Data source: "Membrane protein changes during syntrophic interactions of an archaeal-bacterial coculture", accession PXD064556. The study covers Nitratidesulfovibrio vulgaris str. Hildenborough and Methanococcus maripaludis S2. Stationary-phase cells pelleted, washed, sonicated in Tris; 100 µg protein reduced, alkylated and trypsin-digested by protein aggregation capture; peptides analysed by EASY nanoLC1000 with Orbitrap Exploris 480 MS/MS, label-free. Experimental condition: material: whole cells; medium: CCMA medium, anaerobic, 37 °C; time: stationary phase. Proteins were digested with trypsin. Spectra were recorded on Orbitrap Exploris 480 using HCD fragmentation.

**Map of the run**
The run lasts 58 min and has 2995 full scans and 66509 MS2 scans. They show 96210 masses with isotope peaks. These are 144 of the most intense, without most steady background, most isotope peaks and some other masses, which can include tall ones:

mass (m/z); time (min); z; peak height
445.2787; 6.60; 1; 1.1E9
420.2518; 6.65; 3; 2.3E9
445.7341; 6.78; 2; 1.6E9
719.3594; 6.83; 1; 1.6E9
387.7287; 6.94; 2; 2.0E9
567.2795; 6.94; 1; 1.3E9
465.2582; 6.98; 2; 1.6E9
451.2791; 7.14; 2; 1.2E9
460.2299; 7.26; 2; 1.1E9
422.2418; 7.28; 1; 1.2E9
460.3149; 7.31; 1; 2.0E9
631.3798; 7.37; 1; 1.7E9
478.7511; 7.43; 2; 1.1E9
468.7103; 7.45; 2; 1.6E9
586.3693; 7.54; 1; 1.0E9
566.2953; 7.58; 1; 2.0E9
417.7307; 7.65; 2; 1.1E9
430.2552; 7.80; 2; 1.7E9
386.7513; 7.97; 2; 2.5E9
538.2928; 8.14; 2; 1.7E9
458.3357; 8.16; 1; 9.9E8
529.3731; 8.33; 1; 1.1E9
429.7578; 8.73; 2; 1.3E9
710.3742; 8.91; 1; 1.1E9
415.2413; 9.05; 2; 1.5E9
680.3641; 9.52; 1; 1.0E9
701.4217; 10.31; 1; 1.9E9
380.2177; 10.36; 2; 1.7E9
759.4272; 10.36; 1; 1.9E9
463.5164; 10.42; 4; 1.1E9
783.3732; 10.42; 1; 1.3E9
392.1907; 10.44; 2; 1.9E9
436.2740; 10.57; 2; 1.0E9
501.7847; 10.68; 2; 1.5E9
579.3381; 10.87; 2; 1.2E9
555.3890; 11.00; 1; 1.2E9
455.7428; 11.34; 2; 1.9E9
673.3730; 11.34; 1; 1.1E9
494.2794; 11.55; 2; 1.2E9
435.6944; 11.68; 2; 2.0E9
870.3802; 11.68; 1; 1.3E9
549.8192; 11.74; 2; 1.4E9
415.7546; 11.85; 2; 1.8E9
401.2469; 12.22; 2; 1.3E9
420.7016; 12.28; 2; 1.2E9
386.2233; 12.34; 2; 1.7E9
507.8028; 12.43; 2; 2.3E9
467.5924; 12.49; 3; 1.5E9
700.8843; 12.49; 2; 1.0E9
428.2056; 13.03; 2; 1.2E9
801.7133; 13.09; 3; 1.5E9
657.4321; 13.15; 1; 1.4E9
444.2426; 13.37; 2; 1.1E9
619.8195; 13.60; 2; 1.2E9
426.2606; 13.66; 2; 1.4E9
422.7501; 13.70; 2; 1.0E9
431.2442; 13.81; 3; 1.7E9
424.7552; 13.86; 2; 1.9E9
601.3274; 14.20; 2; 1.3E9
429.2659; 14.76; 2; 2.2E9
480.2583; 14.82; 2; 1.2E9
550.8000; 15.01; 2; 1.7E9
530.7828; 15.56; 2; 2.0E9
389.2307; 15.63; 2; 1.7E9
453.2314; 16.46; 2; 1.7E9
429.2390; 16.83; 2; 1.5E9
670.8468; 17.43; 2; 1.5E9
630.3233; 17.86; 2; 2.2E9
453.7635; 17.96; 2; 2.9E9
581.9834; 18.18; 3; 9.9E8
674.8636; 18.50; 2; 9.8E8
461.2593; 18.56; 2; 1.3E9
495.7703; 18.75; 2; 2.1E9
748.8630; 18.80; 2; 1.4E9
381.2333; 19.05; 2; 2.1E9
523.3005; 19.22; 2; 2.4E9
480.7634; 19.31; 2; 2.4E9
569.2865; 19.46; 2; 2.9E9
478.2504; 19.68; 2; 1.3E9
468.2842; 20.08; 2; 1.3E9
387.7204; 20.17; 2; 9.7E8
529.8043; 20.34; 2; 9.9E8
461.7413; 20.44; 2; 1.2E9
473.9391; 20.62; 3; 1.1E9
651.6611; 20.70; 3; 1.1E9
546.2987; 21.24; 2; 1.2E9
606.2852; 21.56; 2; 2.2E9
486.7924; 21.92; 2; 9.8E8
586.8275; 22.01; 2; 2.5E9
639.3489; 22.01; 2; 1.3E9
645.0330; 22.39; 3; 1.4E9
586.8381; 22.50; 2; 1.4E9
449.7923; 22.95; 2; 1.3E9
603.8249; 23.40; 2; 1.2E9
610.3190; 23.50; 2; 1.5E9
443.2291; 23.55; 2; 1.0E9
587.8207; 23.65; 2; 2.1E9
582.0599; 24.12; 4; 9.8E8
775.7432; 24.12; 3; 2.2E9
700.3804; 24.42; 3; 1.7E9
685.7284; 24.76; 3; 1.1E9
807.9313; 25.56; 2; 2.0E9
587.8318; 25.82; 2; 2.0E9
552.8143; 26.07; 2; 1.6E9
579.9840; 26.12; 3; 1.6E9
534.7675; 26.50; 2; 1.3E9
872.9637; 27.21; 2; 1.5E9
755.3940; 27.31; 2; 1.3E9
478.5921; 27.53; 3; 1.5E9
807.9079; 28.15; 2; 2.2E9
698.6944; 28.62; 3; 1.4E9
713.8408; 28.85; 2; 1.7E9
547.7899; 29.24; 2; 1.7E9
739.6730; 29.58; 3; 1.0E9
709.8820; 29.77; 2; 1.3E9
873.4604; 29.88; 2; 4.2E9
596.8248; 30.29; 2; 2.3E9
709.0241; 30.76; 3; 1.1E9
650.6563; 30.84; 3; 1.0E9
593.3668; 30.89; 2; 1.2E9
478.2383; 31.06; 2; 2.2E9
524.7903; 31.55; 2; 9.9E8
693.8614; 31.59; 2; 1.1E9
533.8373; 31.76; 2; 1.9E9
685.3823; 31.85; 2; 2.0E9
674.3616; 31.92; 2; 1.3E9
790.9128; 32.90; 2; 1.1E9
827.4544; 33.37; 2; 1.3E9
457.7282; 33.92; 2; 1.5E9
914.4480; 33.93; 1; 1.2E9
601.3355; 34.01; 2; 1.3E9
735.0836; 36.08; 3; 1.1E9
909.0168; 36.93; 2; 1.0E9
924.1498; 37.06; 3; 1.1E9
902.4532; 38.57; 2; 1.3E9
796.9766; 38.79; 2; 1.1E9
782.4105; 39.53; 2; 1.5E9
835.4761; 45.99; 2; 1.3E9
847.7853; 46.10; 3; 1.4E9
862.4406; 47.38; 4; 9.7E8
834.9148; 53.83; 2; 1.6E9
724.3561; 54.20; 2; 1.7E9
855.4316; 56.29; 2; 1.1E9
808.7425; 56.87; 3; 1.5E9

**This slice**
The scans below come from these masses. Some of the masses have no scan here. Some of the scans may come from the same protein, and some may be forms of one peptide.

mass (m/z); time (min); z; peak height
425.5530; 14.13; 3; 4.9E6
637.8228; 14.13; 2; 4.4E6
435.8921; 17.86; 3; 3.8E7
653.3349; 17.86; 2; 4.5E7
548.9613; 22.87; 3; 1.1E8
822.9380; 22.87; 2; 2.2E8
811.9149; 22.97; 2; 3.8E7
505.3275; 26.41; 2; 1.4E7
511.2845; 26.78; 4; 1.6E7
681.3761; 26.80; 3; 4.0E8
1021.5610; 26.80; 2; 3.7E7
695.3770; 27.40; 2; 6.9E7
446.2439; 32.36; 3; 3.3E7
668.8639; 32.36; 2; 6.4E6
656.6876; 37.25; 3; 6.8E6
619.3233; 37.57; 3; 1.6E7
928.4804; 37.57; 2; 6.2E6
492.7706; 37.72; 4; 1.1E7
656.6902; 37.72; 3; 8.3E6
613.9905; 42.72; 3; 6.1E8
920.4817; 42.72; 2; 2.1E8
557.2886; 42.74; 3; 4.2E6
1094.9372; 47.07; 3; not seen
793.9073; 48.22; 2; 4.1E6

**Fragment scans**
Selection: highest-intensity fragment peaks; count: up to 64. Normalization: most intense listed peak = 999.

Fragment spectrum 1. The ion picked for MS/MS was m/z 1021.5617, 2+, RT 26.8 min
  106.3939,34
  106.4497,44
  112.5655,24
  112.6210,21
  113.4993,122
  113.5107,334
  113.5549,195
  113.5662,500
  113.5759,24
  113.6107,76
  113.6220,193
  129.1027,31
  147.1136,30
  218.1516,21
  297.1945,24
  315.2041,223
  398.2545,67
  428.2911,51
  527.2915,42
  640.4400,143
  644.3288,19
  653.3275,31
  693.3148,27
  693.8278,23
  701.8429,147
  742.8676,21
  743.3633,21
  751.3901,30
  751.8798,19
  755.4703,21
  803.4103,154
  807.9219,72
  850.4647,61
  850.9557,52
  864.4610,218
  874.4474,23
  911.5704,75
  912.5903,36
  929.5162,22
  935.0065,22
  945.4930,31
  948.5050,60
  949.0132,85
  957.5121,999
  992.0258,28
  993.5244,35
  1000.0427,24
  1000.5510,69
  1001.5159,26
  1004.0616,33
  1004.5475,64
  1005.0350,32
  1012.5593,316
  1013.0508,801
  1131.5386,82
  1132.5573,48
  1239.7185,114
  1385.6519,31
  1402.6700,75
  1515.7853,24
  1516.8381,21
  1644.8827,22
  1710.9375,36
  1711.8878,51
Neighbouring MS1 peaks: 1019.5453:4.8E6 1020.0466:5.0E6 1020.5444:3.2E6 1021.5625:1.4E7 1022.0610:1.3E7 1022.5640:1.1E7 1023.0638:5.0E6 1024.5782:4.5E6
Putative peptide: GALREFEAAGERDVILPAK
Certainty: 99%
Annotation:
129.1027: y(1)-H2O
147.1136: y(1)
218.1516: y(2)
297.1945: y(3)-H2O
315.2041: y(3)
398.2545: b(4)
428.2911: y(4)
527.2915: b(5)
640.4400: y(6)
644.3288: b(12)++
701.8429: b(13)++
742.8676: b(14)-NH3++
743.3633: b(14)-NH3++ isotope
751.3901: b(14)++
755.4703: y(7)
803.4103: b(7)
807.9219: b(15)++
864.4610: b(16)++
874.4474: b(8)
911.5704: y(8)
945.4930: b(9)
948.5050: b(18)++
949.0132: y(17)-NH3++
1012.5593: precursor-H2O++
1013.0508: precursor-NH3++
1131.5386: b(11)
1239.7185: y(12)
1385.6519: b(13)-NH3
1402.6700: b(13)
1644.8827: y(15)

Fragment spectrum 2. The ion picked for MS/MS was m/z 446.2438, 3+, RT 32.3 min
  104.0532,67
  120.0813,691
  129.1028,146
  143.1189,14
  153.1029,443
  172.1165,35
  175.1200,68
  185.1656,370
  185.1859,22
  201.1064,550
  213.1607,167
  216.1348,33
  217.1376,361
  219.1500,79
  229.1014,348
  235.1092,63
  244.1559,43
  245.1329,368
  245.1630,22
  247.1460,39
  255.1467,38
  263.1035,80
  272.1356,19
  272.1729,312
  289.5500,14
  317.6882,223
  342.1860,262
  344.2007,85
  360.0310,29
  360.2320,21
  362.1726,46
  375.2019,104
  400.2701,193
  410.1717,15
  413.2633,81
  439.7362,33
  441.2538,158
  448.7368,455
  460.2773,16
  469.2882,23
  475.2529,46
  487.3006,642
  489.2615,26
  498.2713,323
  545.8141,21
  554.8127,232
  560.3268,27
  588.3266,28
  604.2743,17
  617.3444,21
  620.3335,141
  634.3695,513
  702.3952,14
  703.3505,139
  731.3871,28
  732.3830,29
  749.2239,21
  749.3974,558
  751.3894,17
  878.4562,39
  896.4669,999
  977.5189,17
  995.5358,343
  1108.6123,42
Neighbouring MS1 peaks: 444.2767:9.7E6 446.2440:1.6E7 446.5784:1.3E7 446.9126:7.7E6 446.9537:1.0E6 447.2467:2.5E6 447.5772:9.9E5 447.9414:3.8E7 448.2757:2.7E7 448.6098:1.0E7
Putative peptide: PMLVFDFSKPR
Certainty: 99%
Annotation:
104.0532: immonium M
120.0813: immonium F
175.1200: y(1)
185.1656: int LV-CO
201.1064: a(2)
213.1607: int LV
216.1348: int SK
217.1376: int ML-CO
219.1500: int VF-CO
229.1014: b(2)
235.1092: int FS
244.1559: y(4)++
245.1329: int ML
247.1460: int VF
255.1467: y(2)-NH3
263.1035: int FD
272.1729: y(2)
317.6882: y(5)++
342.1860: b(3)
344.2007: int MLV
360.2320: int LVF
362.1726: int VFD
375.2019: y(6)++
400.2701: y(3)
410.1717: int FDF
439.7362: y(7)-H2O++
441.2538: b(4)
448.7368: y(7)++
469.2882: y(4)-H2O
487.3006: y(4)
489.2615: y(8)-H2O++
498.2713: y(8)++
554.8127: y(9)++
560.3268: a(5)
588.3266: b(5)
617.3444: y(5)-NH3
620.3335: y(10)++
634.3695: y(5)
703.3505: b(6)
731.3871: y(6)-H2O
749.3974: y(6)
878.4562: y(7)-H2O
896.4669: y(7)
977.5189: y(8)-H2O
995.5358: y(8)
1108.6123: y(9)

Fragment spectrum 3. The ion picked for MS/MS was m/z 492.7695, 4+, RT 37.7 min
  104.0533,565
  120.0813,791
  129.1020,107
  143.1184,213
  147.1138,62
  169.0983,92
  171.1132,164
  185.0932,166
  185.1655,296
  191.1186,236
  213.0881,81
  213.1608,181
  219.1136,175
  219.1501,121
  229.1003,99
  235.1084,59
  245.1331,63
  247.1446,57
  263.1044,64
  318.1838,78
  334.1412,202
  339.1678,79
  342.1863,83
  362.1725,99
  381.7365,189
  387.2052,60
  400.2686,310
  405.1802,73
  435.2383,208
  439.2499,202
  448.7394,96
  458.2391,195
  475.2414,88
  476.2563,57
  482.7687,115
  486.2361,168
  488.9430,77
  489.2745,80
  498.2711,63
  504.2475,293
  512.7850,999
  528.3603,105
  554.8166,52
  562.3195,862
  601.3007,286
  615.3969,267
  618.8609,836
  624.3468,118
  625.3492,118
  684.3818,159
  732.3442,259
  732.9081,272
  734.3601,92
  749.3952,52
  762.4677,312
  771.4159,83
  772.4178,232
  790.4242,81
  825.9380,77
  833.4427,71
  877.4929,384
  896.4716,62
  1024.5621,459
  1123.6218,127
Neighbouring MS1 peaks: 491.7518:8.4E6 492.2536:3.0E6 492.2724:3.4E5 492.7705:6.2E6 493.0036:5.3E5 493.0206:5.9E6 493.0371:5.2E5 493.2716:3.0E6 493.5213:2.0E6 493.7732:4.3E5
Putative peptide: VAFADPMLVFDFSKPRK
Certainty: 99%
Annotation:
104.0533: immonium M
120.0813: immonium F
129.1020: y(1)-H2O
143.1184: a(2)
147.1138: y(1)
171.1132: b(2)
185.0932: int DP-CO
185.1655: int LV-CO
191.1186: int AF-CO
213.0881: int DP
213.1608: int LV
219.1136: int AF
219.1501: int VF-CO
229.1003: int PM
235.1084: int FS
245.1331: int ML
247.1446: int VF
263.1044: int FD
318.1838: b(3)
334.1412: int FAD
342.1863: int PML
362.1725: int VFD
381.7365: y(6)++
400.2686: y(3)
405.1802: int AFAD
439.2499: y(7)++
476.2563: a(5)
486.2361: b(5)-H2O
488.9430: y(12)+++
489.2745: y(12)+++ isotope
504.2475: b(5)
512.7850: y(8)++
528.3603: y(4)
562.3195: y(9)++
601.3007: b(6)
615.3969: y(5)
618.8609: y(10)++
684.3818: y(11)++
732.3442: b(7)
732.9081: y(12)++
762.4677: y(6)
790.4242: y(13)++
825.9380: y(14)++
877.4929: y(7)
1024.5621: y(8)
1123.6218: y(9)

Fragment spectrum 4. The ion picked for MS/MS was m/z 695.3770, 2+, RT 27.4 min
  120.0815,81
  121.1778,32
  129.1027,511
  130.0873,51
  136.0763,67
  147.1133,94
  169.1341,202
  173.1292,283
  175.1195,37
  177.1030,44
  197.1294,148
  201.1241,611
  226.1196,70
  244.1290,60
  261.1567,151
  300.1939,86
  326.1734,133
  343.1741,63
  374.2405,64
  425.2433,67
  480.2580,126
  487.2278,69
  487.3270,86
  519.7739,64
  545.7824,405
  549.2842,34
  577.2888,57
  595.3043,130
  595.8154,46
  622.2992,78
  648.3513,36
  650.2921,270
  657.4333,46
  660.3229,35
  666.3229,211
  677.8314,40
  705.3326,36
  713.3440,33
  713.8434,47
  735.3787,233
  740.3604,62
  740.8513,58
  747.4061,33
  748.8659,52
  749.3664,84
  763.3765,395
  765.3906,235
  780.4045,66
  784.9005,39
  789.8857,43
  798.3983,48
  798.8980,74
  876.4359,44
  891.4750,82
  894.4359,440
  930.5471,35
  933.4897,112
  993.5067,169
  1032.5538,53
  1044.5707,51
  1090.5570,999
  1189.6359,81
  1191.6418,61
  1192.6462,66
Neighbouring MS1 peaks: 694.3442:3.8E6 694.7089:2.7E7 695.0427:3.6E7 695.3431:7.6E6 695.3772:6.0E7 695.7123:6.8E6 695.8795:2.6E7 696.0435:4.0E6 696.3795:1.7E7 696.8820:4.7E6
Putative peptide: TVVPVEVADAAYR
Certainty: 99%
Annotation:
136.0763: immonium Y
169.1341: int VP-CO
173.1292: a(2)
175.1195: y(1)
197.1294: int VP
201.1241: b(2)
300.1939: b(3)
326.1734: int PVE
425.2433: int VPVE
480.2580: y(4)
545.7824: y(10)++
666.3229: y(6)
765.3906: y(7)
894.4359: y(8)
993.5067: y(9)
1090.5570: y(10)
1189.6359: y(11)
Likely co-fragmented peptide: RADGSYIKFDSNAAVLLNK [z=3] - y(1) 147.1133, y(2) 261.1567, b(3) 343.1741, y(3) 374.2405, b(5) 487.2278, y(4) 487.3270, b(6) 650.2921, y(6) 657.4333, b(7) 763.3765, b(8) 891.4750, y(10) 1044.5707, y(11) 1191.6418

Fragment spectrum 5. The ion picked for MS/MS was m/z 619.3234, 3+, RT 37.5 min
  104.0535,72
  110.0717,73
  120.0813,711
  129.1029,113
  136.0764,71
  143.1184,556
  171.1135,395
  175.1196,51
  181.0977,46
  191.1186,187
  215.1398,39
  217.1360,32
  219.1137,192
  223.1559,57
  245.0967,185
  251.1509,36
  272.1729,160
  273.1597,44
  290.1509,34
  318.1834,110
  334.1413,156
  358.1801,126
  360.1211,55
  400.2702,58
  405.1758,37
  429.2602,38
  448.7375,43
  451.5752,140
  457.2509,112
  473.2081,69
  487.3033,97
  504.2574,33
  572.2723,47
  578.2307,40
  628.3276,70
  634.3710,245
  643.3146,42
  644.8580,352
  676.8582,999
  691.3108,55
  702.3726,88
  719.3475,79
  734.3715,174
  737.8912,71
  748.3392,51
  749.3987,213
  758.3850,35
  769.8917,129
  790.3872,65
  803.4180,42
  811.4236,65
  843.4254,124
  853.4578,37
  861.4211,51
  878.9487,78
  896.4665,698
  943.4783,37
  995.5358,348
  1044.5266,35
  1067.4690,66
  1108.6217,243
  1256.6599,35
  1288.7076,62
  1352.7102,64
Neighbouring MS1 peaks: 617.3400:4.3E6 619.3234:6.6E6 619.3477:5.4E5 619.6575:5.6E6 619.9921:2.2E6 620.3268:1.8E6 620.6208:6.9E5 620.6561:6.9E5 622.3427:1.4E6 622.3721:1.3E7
Relative to scan 3, the neutral mass is about 112.10 Da lighter. Shared peaks include that scan's b(2) and b(3). Moved by the same mass, divided by the ion's charge: that scan's y(11)++ to 628.3276 (y(10)++ here), y(12)++ to 676.8582 (y(11)++ here), y(13)++ to 734.3715 (y(12)++ here), y(14)++ to 769.8917 (y(13)++ here).
Putative peptide: VAFADPM(ox)LVFDFSKPR
Certainty: 99%
Annotation:
104.0535: immonium M
120.0813: immonium F
143.1184: a(2)
171.1135: b(2)
175.1196: y(1)
191.1186: int AF-CO
219.1137: int AF
245.0967: int PM(ox)
272.1729: y(2)
290.1509: int AFA
318.1834: b(3)
334.1413: int FAD
358.1801: int PM(ox)L
360.1211: int DPM(ox)
400.2702: y(3)
405.1758: int AFAD
448.7375: y(7)++
457.2509: int PM(ox)LV
473.2081: int DPM(ox)L
487.3033: y(4)
628.3276: y(10)++
634.3710: y(5)
644.8580: y(11)-CH4SO++
676.8582: y(11)++
702.3726: y(12)-CH4SO++
719.3475: int PM(ox)LVFD
734.3715: y(12)++
737.8912: y(13)-CH4SO++
748.3392: b(7)
749.3987: y(6)
769.8917: y(13)++
811.4236: y(14)-CH4SO++
843.4254: y(14)++
861.4211: b(8)
878.9487: y(15)++
896.4665: y(7)
995.5358: y(8)
1108.6217: y(9)
1288.7076: y(11)-CH4SO
1352.7102: y(11)

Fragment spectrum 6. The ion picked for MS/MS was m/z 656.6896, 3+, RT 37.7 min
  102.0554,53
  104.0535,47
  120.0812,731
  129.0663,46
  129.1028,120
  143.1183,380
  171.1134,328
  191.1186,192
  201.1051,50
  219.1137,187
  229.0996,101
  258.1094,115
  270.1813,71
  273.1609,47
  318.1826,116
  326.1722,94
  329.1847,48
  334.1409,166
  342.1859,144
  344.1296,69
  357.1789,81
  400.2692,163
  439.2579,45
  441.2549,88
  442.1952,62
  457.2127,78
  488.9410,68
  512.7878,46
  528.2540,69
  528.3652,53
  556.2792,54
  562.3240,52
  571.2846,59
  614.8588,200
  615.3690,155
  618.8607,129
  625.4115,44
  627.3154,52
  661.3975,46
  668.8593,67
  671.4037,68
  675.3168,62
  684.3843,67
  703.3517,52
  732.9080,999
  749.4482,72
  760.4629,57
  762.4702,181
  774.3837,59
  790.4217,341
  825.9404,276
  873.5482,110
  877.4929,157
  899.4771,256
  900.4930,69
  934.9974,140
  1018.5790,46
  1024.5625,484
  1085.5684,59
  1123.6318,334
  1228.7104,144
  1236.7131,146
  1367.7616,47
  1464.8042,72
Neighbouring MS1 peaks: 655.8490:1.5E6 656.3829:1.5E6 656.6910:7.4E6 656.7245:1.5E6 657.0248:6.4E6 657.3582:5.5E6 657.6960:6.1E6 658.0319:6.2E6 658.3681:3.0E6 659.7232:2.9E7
The same neutral mass as scan 3, in a different charge state and at about the same time. The peaks in common include that scan's y(8)++, y(9), y(9)++, y(10)++, y(11)++, y(12)++, y(13)++ and y(14)++.
Putative peptide: VAFADPMLVFDFSKPRK
Certainty: 99%
Annotation:
104.0535: immonium M
120.0812: immonium F
129.1028: y(1)-H2O
143.1183: a(2)
171.1134: b(2)
191.1186: int AF-CO
201.1051: int PM-CO
219.1137: int AF
229.0996: int PM
318.1826: b(3)
334.1409: int FAD
342.1859: int PML
344.1296: int DPM
400.2692: y(3)
441.2549: int PMLV
457.2127: int DPML
512.7878: y(8)++
528.3652: y(4)
562.3240: y(9)++
618.8607: y(10)++
684.3843: y(11)++
703.3517: int PMLVFD
732.9080: y(12)++
762.4702: y(6)
790.4217: y(13)++
825.9404: y(14)++
877.4929: y(7)
899.4771: y(15)++
934.9974: y(16)++
1024.5625: y(8)
1123.6318: y(9)
1236.7131: y(10)
1367.7616: y(11)
1464.8042: y(12)

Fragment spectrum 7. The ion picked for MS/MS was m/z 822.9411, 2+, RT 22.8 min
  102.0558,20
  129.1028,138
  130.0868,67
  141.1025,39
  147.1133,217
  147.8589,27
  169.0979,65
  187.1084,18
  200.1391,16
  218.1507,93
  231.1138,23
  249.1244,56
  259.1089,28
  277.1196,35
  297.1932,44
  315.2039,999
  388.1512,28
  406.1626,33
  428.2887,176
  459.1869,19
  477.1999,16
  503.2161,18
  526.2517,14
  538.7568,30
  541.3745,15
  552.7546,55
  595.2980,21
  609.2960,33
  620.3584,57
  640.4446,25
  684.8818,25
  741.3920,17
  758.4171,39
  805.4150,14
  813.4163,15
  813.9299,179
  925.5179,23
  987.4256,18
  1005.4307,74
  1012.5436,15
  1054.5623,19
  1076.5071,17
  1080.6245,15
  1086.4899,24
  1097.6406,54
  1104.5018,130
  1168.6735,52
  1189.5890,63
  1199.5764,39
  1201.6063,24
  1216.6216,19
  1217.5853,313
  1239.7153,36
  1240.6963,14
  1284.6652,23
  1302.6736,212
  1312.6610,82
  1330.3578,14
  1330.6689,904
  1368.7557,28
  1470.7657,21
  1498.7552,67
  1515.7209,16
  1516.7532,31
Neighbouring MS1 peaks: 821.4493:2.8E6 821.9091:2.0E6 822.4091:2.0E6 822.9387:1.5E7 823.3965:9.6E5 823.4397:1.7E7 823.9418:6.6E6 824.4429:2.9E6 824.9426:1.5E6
Against scan 1, the neutral mass is about 397.24 Da lighter. Shared peaks include that scan's y(1), y(2), y(3), y(4), y(6) and y(12). Moved by the same mass, divided by the ion's charge: that scan's b(7) to 406.1626 (b(3) here), b(8) to 477.1999 (b(4) here), b(13) to 1005.4307 (b(9) here), b(13)++ to 503.2161 (b(9)++ here), b(15)++ to 609.2960 (b(11)++ here).
Putative peptide: EFEAAGERDVILPAK
Certainty: 99%
Annotation:
102.0558: a(1)
129.1028: y(1)-H2O
130.0868: y(1)-NH3
141.1025: int PA-CO
147.1133: y(1)
169.0979: int PA
200.1391: y(2)-H2O
218.1507: y(2)
249.1244: a(2)
259.1089: b(2)-H2O
277.1196: b(2)
297.1932: y(3)-H2O
315.2039: y(3)
388.1512: b(3)-H2O
406.1626: b(3)
428.2887: y(4)
459.1869: b(4)-H2O
477.1999: b(4)
503.2161: b(9)++
541.3745: y(5)
552.7546: b(10)++
609.2960: b(11)++
620.3584: y(12)++
640.4446: y(6)
684.8818: y(13)++
758.4171: y(14)++
813.9299: precursor-H2O++
987.4256: b(9)-H2O
1005.4307: b(9)
1076.5071: a(10)
1086.4899: b(10)-H2O
1097.6406: y(10)
1104.5018: b(10)
1168.6735: y(11)
1189.5890: a(11)
1199.5764: b(11)-H2O
1217.5853: b(11)
1239.7153: y(12)
1302.6736: a(12)
1312.6610: b(12)-H2O
1330.6689: b(12)
1368.7557: y(13)
1470.7657: a(14)
1498.7552: b(14)

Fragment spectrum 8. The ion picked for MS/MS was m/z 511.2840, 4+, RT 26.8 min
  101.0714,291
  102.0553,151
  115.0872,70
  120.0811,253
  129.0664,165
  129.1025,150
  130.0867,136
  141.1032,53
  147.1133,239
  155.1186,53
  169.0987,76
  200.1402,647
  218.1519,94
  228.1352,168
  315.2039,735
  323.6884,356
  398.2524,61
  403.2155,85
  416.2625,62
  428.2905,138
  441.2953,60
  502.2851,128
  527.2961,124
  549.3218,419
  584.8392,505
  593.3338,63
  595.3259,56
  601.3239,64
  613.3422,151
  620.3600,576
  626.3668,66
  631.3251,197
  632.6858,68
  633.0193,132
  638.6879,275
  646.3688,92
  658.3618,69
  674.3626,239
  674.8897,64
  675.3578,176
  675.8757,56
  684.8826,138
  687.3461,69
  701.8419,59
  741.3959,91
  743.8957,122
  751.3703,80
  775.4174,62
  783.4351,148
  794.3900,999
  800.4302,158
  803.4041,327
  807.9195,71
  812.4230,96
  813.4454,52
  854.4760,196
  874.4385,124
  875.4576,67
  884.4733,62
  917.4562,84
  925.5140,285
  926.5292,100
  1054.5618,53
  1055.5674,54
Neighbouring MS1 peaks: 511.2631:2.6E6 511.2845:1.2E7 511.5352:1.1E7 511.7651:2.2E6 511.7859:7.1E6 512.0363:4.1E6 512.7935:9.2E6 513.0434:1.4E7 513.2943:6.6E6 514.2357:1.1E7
The same neutral mass as scan 1, in a different charge state and at about the same time. Recurring here: scan 1's b(7), b(8), b(13)++, b(15)++, y(1), y(2), y(3) and y(4).
Putative peptide: GALREFEAAGERDVILPAK
Certainty: 99%
Annotation:
101.0714: a(2)
102.0553: immonium E
120.0811: immonium F
129.0664: b(2)
129.1025: y(1)-H2O
130.0867: y(1)-NH3
141.1032: int PA-CO
147.1133: y(1)
169.0987: int PA
200.1402: y(2)-H2O
218.1519: y(2)
315.2039: y(3)
398.2524: b(4)
428.2905: y(4)
527.2961: b(5)
549.3218: y(10)++
584.8392: y(11)++
620.3600: y(12)++
638.6879: y(17)+++
646.3688: a(6)
674.3626: b(6)
675.8757: y(13)-H2O++
684.8826: y(13)++
701.8419: b(13)++
751.3703: b(14)++
775.4174: a(7)
803.4041: b(7)
807.9195: b(15)++
874.4385: b(8)

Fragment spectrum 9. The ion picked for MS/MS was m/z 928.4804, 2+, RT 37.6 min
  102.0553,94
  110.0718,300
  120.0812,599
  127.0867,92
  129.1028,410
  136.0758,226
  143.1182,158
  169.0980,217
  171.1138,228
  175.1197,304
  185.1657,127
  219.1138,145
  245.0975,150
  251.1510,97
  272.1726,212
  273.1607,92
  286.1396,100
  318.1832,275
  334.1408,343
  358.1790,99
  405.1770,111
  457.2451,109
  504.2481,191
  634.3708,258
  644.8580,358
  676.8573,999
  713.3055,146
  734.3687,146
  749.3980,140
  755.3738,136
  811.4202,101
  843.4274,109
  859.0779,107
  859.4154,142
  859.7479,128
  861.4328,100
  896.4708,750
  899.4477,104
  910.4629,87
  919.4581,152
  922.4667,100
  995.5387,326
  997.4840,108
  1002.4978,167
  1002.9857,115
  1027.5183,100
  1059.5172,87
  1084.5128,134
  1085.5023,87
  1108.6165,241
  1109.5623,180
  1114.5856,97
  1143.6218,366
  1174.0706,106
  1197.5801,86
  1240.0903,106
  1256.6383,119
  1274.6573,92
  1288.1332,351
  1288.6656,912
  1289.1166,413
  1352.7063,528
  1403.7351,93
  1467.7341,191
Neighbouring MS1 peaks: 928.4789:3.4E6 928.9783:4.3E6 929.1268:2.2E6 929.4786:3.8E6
The same neutral mass as scan 5, in a different charge state and at about the same time. Shared peaks include that scan's y(6), y(7), y(8), y(9), y(11), y(11)++, y(12)++ and y(14)++.
Putative peptide: VAFADPM(ox)LVFDFSKPR
Certainty: 99%
Annotation:
120.0812: immonium F
143.1182: a(2)
171.1138: b(2)
175.1197: y(1)
219.1138: int AF
245.0975: int PM(ox)
272.1726: y(2)
318.1832: b(3)
334.1408: int FAD
358.1790: int PM(ox)L
405.1770: int AFAD
504.2481: b(5)
634.3708: y(5)
644.8580: y(11)-CH4SO++
676.8573: y(11)++
734.3687: y(12)++
749.3980: y(6)
843.4274: y(14)++
861.4328: b(8)
896.4708: y(7)
995.5387: y(8)
1108.6165: y(9)
1352.7063: y(11)
1403.7351: y(12)-CH4SO
1467.7341: y(12)

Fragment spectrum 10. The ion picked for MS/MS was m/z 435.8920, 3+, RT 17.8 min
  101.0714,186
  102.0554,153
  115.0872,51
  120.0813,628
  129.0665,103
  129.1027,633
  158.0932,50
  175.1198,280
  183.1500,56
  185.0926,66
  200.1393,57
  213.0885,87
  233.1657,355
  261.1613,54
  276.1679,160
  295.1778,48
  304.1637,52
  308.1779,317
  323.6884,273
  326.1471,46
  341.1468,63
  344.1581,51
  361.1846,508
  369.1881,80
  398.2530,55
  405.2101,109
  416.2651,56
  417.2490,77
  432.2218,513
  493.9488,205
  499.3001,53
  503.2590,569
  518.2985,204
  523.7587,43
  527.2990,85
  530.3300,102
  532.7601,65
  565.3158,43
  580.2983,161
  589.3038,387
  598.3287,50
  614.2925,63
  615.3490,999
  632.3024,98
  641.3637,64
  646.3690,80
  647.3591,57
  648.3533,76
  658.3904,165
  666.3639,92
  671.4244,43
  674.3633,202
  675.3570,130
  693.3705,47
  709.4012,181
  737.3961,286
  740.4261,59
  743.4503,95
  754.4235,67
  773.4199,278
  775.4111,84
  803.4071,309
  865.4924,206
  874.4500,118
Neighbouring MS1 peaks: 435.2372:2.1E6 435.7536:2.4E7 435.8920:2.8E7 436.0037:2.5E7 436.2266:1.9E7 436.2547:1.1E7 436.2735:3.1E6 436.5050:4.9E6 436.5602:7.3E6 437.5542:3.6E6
Compared with scan 8, the neutral mass is about 736.45 Da lighter. Recurring here: that scan's b(2), b(4), b(5), b(6), b(7) and b(8).
Putative peptide: GALREFEAAGER
Certainty: 99%
Annotation:
101.0714: a(2)
102.0554: immonium E
120.0813: immonium F
129.0665: b(2)
158.0932: y(1)-NH3
175.1198: y(1)
304.1637: y(2)
344.1581: y(3)-NH3
361.1846: y(3)
398.2530: b(4)
432.2218: y(4)
499.3001: a(5)
503.2590: y(5)
523.7587: y(9)-H2O++
527.2990: b(5)
532.7601: y(9)++
580.2983: y(10)-H2O++
589.3038: y(10)++
614.2925: y(6)-H2O
632.3024: y(6)
646.3690: a(6)
674.3633: b(6)
775.4111: a(7)
803.4071: b(7)
874.4500: b(8)

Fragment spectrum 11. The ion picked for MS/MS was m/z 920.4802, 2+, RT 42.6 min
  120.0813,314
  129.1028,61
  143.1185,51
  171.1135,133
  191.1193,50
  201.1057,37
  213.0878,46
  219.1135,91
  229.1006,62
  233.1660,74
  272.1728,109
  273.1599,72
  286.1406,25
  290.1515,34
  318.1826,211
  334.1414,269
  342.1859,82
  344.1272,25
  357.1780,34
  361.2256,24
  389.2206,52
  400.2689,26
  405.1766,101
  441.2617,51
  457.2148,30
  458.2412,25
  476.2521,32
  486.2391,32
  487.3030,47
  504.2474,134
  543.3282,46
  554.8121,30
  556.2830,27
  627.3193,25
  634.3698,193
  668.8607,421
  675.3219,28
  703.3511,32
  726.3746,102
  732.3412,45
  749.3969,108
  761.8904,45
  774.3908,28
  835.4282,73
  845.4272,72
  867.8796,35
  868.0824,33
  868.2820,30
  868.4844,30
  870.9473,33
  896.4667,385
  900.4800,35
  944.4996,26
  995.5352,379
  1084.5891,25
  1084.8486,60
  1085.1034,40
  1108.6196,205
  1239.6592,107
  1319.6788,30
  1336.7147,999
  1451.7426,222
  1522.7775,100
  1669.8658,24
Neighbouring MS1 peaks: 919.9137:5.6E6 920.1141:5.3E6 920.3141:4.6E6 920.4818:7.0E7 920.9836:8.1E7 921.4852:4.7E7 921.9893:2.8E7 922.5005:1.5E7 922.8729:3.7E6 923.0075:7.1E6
Compared with scan 9, the neutral mass is about 16.00 Da lighter. Recurring here: scan 9's b(3), b(5), y(2), y(5), y(6), y(7), y(8) and y(9). Shifted by that mass, divided by the ion's charge: that scan's b(8) to 845.4272, y(11) to 1336.7147, y(11)++ to 668.8607, y(12) to 1451.7426, y(12)++ to 726.3746.
Putative peptide: VAFADPMLVFDFSKPR
Certainty: 99%
Annotation:
120.0813: immonium F
143.1185: a(2)
171.1135: b(2)
191.1193: int AF-CO
201.1057: int PM-CO
213.0878: int DP
219.1135: int AF
229.1006: int PM
272.1728: y(2)
290.1515: int AFA
318.1826: b(3)
334.1414: int FAD
342.1859: int PML
344.1272: int DPM
361.2256: a(4)
389.2206: b(4)
400.2689: y(3)
405.1766: int AFAD
457.2148: int DPML
476.2521: a(5)
486.2391: b(5)-H2O
487.3030: y(4)
504.2474: b(5)
554.8121: y(9)++
634.3698: y(5)
668.8607: y(11)++
703.3511: int PMLVFD
726.3746: y(12)++
732.3412: b(7)
749.3969: y(6)
761.8904: y(13)++
835.4282: y(14)++
845.4272: b(8)
870.9473: y(15)++
896.4667: y(7)
944.4996: b(9)
995.5352: y(8)
1108.6196: y(9)
1239.6592: y(10)
1319.6788: y(11)-NH3
1336.7147: y(11)
1451.7426: y(12)
1522.7775: y(13)

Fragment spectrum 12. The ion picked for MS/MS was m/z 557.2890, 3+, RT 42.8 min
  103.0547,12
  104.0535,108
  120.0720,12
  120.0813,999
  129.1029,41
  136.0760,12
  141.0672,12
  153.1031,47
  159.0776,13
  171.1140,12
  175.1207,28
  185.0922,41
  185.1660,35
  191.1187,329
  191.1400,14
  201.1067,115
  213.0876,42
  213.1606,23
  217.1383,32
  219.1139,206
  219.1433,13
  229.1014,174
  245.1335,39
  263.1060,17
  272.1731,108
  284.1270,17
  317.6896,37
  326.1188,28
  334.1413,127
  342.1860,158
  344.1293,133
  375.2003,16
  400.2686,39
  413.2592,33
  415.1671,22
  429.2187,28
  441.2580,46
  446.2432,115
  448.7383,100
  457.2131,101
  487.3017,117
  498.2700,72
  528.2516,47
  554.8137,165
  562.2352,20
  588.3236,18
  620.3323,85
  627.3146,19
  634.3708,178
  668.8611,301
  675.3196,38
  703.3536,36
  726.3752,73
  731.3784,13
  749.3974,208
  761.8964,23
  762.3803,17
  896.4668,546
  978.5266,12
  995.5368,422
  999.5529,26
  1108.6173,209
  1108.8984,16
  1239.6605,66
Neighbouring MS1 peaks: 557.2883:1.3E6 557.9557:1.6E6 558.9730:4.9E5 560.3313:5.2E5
Relative to scan 11, this peptide measures about 170.10 Da lighter. The two peak together, so the shorter may have broken off the longer in the ion source. Shared peaks include that scan's y(7), y(8), y(9), y(9)++, y(10), y(11)++, y(12)++ and y(13)++. Moved by the same mass: scan 11's b(4) to 219.1139 (b(2) here), b(5) to 334.1413 (b(3) here), b(7) to 562.2352 (b(5) here), b(8) to 675.3196 (b(6) here).
Putative peptide: FADPMLVFDFSKPR
Certainty: 99%
Annotation:
104.0535: immonium M
120.0813: immonium F
175.1207: y(1)
185.0922: int DP-CO
185.1660: int LV-CO
191.1187: a(2)
201.1067: int PM-CO
213.0876: int DP
213.1606: int LV
217.1383: int ML-CO
219.1139: b(2)
229.1014: int PM
245.1335: int ML
263.1060: int FD
272.1731: y(2)
284.1270: int ADP
317.6896: y(5)++
334.1413: b(3)
342.1860: int PML
344.1293: int DPM
375.2003: y(6)++
400.2686: y(3)
415.1671: int ADPM
441.2580: int PMLV
446.2432: y(11)+++
448.7383: y(7)++
457.2131: int DPML
487.3017: y(4)
498.2700: y(8)++
554.8137: y(9)++
562.2352: b(5)
588.3236: int PMLVF
620.3323: y(10)++
634.3708: y(5)
668.8611: y(11)++
675.3196: b(6)
703.3536: int PMLVFD
726.3752: y(12)++
749.3974: y(6)
761.8964: y(13)++
896.4668: y(7)
995.5368: y(8)
1108.6173: y(9)
1239.6605: y(10)

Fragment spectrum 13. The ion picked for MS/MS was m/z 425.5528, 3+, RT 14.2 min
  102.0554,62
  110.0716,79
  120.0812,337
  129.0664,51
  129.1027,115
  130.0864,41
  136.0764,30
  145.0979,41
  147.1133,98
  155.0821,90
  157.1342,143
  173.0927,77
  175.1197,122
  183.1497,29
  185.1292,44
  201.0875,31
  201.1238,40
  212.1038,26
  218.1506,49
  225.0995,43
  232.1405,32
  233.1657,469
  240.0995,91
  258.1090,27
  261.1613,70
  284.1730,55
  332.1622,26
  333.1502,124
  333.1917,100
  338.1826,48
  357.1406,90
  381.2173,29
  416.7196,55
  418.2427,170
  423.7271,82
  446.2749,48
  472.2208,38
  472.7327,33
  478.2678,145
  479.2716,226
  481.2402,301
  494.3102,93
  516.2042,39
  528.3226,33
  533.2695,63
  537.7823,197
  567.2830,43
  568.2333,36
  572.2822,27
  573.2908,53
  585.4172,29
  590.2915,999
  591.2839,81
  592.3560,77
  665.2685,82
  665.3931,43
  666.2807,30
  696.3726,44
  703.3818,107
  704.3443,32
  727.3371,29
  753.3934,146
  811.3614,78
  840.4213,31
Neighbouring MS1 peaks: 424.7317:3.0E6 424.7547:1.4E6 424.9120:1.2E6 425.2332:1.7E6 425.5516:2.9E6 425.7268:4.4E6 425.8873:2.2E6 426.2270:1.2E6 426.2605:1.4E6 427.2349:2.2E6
Putative peptide: EAIDREDLTGR
Certainty: 99%
Annotation:
102.0554: a(1)
173.0927: a(2)
175.1197: y(1)
201.0875: b(2)
232.1405: y(2)
333.1917: y(3)
423.7271: y(7)++
446.2749: y(4)
481.2402: y(8)++
516.2042: int DRED
537.7823: y(9)++
811.3614: b(7)-H2O

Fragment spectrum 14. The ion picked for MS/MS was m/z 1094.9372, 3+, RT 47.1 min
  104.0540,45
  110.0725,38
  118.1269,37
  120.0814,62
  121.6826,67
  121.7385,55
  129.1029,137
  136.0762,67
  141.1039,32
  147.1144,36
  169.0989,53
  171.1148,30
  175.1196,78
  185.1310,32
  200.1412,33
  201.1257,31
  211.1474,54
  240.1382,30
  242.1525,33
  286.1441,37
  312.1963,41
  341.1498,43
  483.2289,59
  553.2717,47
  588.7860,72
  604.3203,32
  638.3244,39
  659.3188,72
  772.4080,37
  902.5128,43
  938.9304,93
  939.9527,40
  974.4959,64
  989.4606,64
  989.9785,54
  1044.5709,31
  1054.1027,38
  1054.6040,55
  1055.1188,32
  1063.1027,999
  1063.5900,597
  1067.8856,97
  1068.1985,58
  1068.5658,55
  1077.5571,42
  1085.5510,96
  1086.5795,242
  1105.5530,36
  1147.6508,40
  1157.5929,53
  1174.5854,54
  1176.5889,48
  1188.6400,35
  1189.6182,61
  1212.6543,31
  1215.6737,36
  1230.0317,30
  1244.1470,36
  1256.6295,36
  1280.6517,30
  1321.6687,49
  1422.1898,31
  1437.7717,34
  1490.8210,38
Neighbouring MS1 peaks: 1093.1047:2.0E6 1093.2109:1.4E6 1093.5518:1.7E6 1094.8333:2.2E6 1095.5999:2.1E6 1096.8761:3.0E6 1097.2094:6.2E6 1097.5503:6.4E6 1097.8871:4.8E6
Putative peptide: none found

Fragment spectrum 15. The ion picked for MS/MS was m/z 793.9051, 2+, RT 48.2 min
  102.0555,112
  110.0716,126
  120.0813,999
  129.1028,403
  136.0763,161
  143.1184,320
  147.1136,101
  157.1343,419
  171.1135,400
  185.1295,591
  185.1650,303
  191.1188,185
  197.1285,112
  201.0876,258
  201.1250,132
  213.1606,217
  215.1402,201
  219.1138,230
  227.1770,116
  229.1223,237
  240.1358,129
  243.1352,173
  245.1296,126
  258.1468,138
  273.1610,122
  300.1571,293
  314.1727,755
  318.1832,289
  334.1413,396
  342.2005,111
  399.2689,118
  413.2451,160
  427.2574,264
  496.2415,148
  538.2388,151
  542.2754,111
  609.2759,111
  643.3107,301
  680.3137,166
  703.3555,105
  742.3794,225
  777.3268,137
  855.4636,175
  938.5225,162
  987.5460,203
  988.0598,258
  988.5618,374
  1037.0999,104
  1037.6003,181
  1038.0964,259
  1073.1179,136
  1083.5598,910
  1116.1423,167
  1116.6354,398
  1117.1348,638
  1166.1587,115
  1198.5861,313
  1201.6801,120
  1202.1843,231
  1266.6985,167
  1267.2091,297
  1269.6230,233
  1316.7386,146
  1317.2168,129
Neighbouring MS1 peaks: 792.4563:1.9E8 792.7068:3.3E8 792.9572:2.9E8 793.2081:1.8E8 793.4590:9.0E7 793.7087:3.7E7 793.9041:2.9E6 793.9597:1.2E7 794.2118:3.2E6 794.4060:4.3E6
Compared with scan 11, this peptide measures about 253.15 Da lighter. Recurring here: scan 11's b(2) and b(3). Shifted by that mass: that scan's y(3) to 147.1136 (y(1) here), y(6) to 496.2415 (y(4) here), y(7) to 643.3107 (y(5) here), y(8) to 742.3794 (y(6) here), y(9) to 855.4636 (y(7) here).
Putative peptide: VAFADPMLVFDFSK
Certainty: 99%
Annotation:
120.0813: immonium F
129.1028: y(1)-H2O
143.1184: a(2)
147.1136: y(1)
171.1135: b(2)
318.1832: b(3)
334.1413: int FAD
496.2415: y(4)
643.3107: y(5)
703.3555: int PMLVFD
742.3794: y(6)
855.4636: y(7)
1083.5598: y(9)
1198.5861: y(10)
1269.6230: y(11)

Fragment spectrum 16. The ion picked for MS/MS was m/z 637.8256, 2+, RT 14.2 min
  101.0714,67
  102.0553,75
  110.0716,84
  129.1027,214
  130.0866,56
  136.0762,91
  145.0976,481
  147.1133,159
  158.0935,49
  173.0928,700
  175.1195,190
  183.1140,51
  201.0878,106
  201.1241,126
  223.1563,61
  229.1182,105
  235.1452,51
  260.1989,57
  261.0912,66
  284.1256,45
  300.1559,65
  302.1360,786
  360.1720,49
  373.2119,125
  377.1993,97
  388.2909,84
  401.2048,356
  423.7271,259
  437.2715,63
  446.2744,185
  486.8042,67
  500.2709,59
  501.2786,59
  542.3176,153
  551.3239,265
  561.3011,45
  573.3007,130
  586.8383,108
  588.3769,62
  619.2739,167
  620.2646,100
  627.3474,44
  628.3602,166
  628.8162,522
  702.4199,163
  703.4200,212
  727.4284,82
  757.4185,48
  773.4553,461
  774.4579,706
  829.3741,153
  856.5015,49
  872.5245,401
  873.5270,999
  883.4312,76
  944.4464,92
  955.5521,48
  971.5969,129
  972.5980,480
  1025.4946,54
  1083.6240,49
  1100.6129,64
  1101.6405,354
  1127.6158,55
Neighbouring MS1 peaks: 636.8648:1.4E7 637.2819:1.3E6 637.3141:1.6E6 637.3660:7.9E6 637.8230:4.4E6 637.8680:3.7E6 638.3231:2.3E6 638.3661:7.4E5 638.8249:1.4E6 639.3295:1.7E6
The same neutral mass as scan 13, at another charge and at about the same time. Recurring here: scan 13's b(2), y(1), y(4) and y(7)++.
Putative peptide: EAIDREDLTGR
Certainty: 99%
Annotation:
102.0553: a(1)
158.0935: y(1)-NH3
173.0928: a(2)
175.1195: y(1)
201.0878: b(2)
300.1559: int AID
423.7271: y(7)++
446.2744: y(4)
561.3011: y(5)
573.3007: y(10)++
628.8162: precursor-H2O++
829.3741: b(7)
944.4464: y(8)-NH3
1025.4946: b(9)-H2O

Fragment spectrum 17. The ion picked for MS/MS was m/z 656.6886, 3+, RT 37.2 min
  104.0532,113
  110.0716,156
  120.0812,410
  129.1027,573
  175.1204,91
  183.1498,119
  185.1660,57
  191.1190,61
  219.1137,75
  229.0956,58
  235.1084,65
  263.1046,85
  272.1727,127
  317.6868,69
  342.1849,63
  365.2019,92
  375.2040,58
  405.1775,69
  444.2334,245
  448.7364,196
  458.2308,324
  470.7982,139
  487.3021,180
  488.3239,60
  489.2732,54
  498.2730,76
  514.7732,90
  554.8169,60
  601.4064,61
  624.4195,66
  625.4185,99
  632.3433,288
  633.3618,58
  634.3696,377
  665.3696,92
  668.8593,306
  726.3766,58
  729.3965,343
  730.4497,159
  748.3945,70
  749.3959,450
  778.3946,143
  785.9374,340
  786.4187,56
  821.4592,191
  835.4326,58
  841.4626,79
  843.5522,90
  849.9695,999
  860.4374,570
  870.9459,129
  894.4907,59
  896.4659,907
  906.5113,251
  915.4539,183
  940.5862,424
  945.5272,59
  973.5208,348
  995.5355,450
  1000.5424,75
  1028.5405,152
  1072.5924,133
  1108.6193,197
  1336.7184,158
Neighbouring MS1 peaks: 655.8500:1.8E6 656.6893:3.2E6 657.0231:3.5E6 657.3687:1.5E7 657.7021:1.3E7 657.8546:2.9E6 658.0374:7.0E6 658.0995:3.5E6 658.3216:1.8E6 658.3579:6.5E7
Relative to scan 11, the neutral mass is about 128.10 Da heavier. Recurring here: scan 11's y(8), y(9), y(9)++, y(11), y(11)++, y(12)++, y(14)++ and y(15)++. Moved by the same mass: scan 11's b(5) to 632.3433 (b(6) here), b(7) to 860.4374 (b(8) here), b(8) to 973.5208 (b(9) here), b(9) to 1072.5924 (b(10) here).
Putative peptide: KVAFADPMLVFDFSKPR
Certainty: 99%
Annotation:
104.0532: immonium M
120.0812: immonium F
175.1204: y(1)
191.1190: int AF-CO
219.1137: int AF
235.1084: int FS
263.1046: int FD
272.1727: y(2)
317.6868: y(5)++
342.1849: int PML
365.2019: b(7)++
375.2040: y(6)++
405.1775: int AFAD
448.7364: y(7)++
487.3021: y(4)
498.2730: y(8)++
554.8169: y(9)++
632.3433: b(6)
634.3696: y(5)
668.8593: y(11)++
726.3766: y(12)++
729.3965: b(7)
749.3959: y(6)
835.4326: y(14)++
860.4374: b(8)
870.9459: y(15)++
896.4659: y(7)
945.5272: a(9)
973.5208: b(9)
995.5355: y(8)
1072.5924: b(10)
1108.6193: y(9)
1336.7184: y(11)

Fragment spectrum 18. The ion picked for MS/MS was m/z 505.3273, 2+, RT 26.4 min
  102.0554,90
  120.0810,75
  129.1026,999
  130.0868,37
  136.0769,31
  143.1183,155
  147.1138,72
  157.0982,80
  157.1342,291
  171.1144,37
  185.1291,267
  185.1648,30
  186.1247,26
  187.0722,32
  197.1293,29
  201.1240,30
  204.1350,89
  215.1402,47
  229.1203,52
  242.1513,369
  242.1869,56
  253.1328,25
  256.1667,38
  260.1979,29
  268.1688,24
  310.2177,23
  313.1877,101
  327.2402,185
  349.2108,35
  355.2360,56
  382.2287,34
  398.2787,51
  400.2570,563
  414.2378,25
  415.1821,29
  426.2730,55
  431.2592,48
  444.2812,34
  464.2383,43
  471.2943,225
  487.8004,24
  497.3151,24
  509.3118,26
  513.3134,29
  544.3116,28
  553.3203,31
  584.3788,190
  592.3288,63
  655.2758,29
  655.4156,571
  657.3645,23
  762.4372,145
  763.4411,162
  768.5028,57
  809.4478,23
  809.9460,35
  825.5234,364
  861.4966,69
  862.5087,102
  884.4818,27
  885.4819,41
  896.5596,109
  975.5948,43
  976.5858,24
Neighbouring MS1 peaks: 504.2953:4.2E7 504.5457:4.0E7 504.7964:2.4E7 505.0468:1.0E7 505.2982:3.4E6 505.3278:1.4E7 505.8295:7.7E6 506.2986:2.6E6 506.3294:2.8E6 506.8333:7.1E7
Putative peptide: LAGIALAPVGK
Certainty: 99%
Annotation:
129.1026: y(1)-H2O
130.0868: y(1)-NH3
143.1183: int GI-CO
147.1138: y(1)
157.1342: a(2)
171.1144: int GI
185.1291: b(2)
186.1247: y(2)-H2O
197.1293: int PV
204.1350: y(2)
242.1513: b(3)
256.1667: int ALA
268.1688: int APV
313.1877: int AGIA
327.2402: a(4)
355.2360: b(4)
400.2570: y(4)
426.2730: b(5)
471.2943: y(5)
584.3788: y(6)
655.4156: y(7)
768.5028: y(8)
825.5234: y(9)
896.5596: y(10)
Likely co-fragmented peptide: GVIKVGEEVEIVGIKDTTK [z=4] - b(2) 157.0982, y(3) 349.2108, b(4) 398.2787, y(4) 464.2383, y(5) 592.3288, y(7) 762.4372

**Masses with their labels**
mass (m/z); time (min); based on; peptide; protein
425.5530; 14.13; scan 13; EAIDREDLTGR; Membrane protein, putative (Q72B74)
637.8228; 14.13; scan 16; EAIDREDLTGR; Membrane protein, putative (Q72B74)
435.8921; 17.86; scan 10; GALREFEAAGER; mcrA
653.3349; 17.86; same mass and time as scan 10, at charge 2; GALREFEAAGER; mcrA
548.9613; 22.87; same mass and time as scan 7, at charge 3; EFEAAGERDVILPAK; mcrA
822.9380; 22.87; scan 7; EFEAAGERDVILPAK; mcrA
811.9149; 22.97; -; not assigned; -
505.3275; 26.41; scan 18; LAGIALAPVGK; Membrane protein, putative (Q72B74)
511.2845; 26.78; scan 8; GALREFEAAGERDVILPAK; mcrA
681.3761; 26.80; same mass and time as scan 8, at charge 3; GALREFEAAGERDVILPAK; mcrA
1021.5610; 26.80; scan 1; GALREFEAAGERDVILPAK; mcrA
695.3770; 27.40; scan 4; TVVPVEVADAAYR; Membrane protein, putative (Q72B74)
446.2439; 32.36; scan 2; PMLVFDFSKPR; mcrA
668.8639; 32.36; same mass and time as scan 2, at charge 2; PMLVFDFSKPR; mcrA
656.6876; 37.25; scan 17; KVAFADPMLVFDFSKPR; mcrA
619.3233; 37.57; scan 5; VAFADPM(ox)LVFDFSKPR; mcrA
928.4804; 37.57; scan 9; VAFADPM(ox)LVFDFSKPR; mcrA
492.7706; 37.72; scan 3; VAFADPMLVFDFSKPRK; mcrA
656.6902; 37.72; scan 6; VAFADPMLVFDFSKPRK; mcrA
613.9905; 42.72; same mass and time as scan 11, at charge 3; VAFADPMLVFDFSKPR; mcrA
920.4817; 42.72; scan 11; VAFADPMLVFDFSKPR; mcrA
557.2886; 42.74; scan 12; FADPMLVFDFSKPR; mcrA
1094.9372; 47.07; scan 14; not assigned; -
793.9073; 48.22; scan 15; VAFADPMLVFDFSK; mcrA

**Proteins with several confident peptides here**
- Scans 1, 2, 3, 5, 6, 7, 8, 9, 10, 11, 12, 15 and 17: 9 peptides of Methyl-coenzyme M reductase subunit alpha (mcrA, Q6LWZ5, Methanococcus maripaludis). These scans cover residues 513-530 and 535-553 of its 553 residues.
- Scans 4, 13, 16 and 18: 3 peptides of Membrane protein, putative (DVU_1762, Q72B74, Nitratidesulfovibrio vulgaris). These scans cover residues 55-65 and 116-139 of its 152 residues.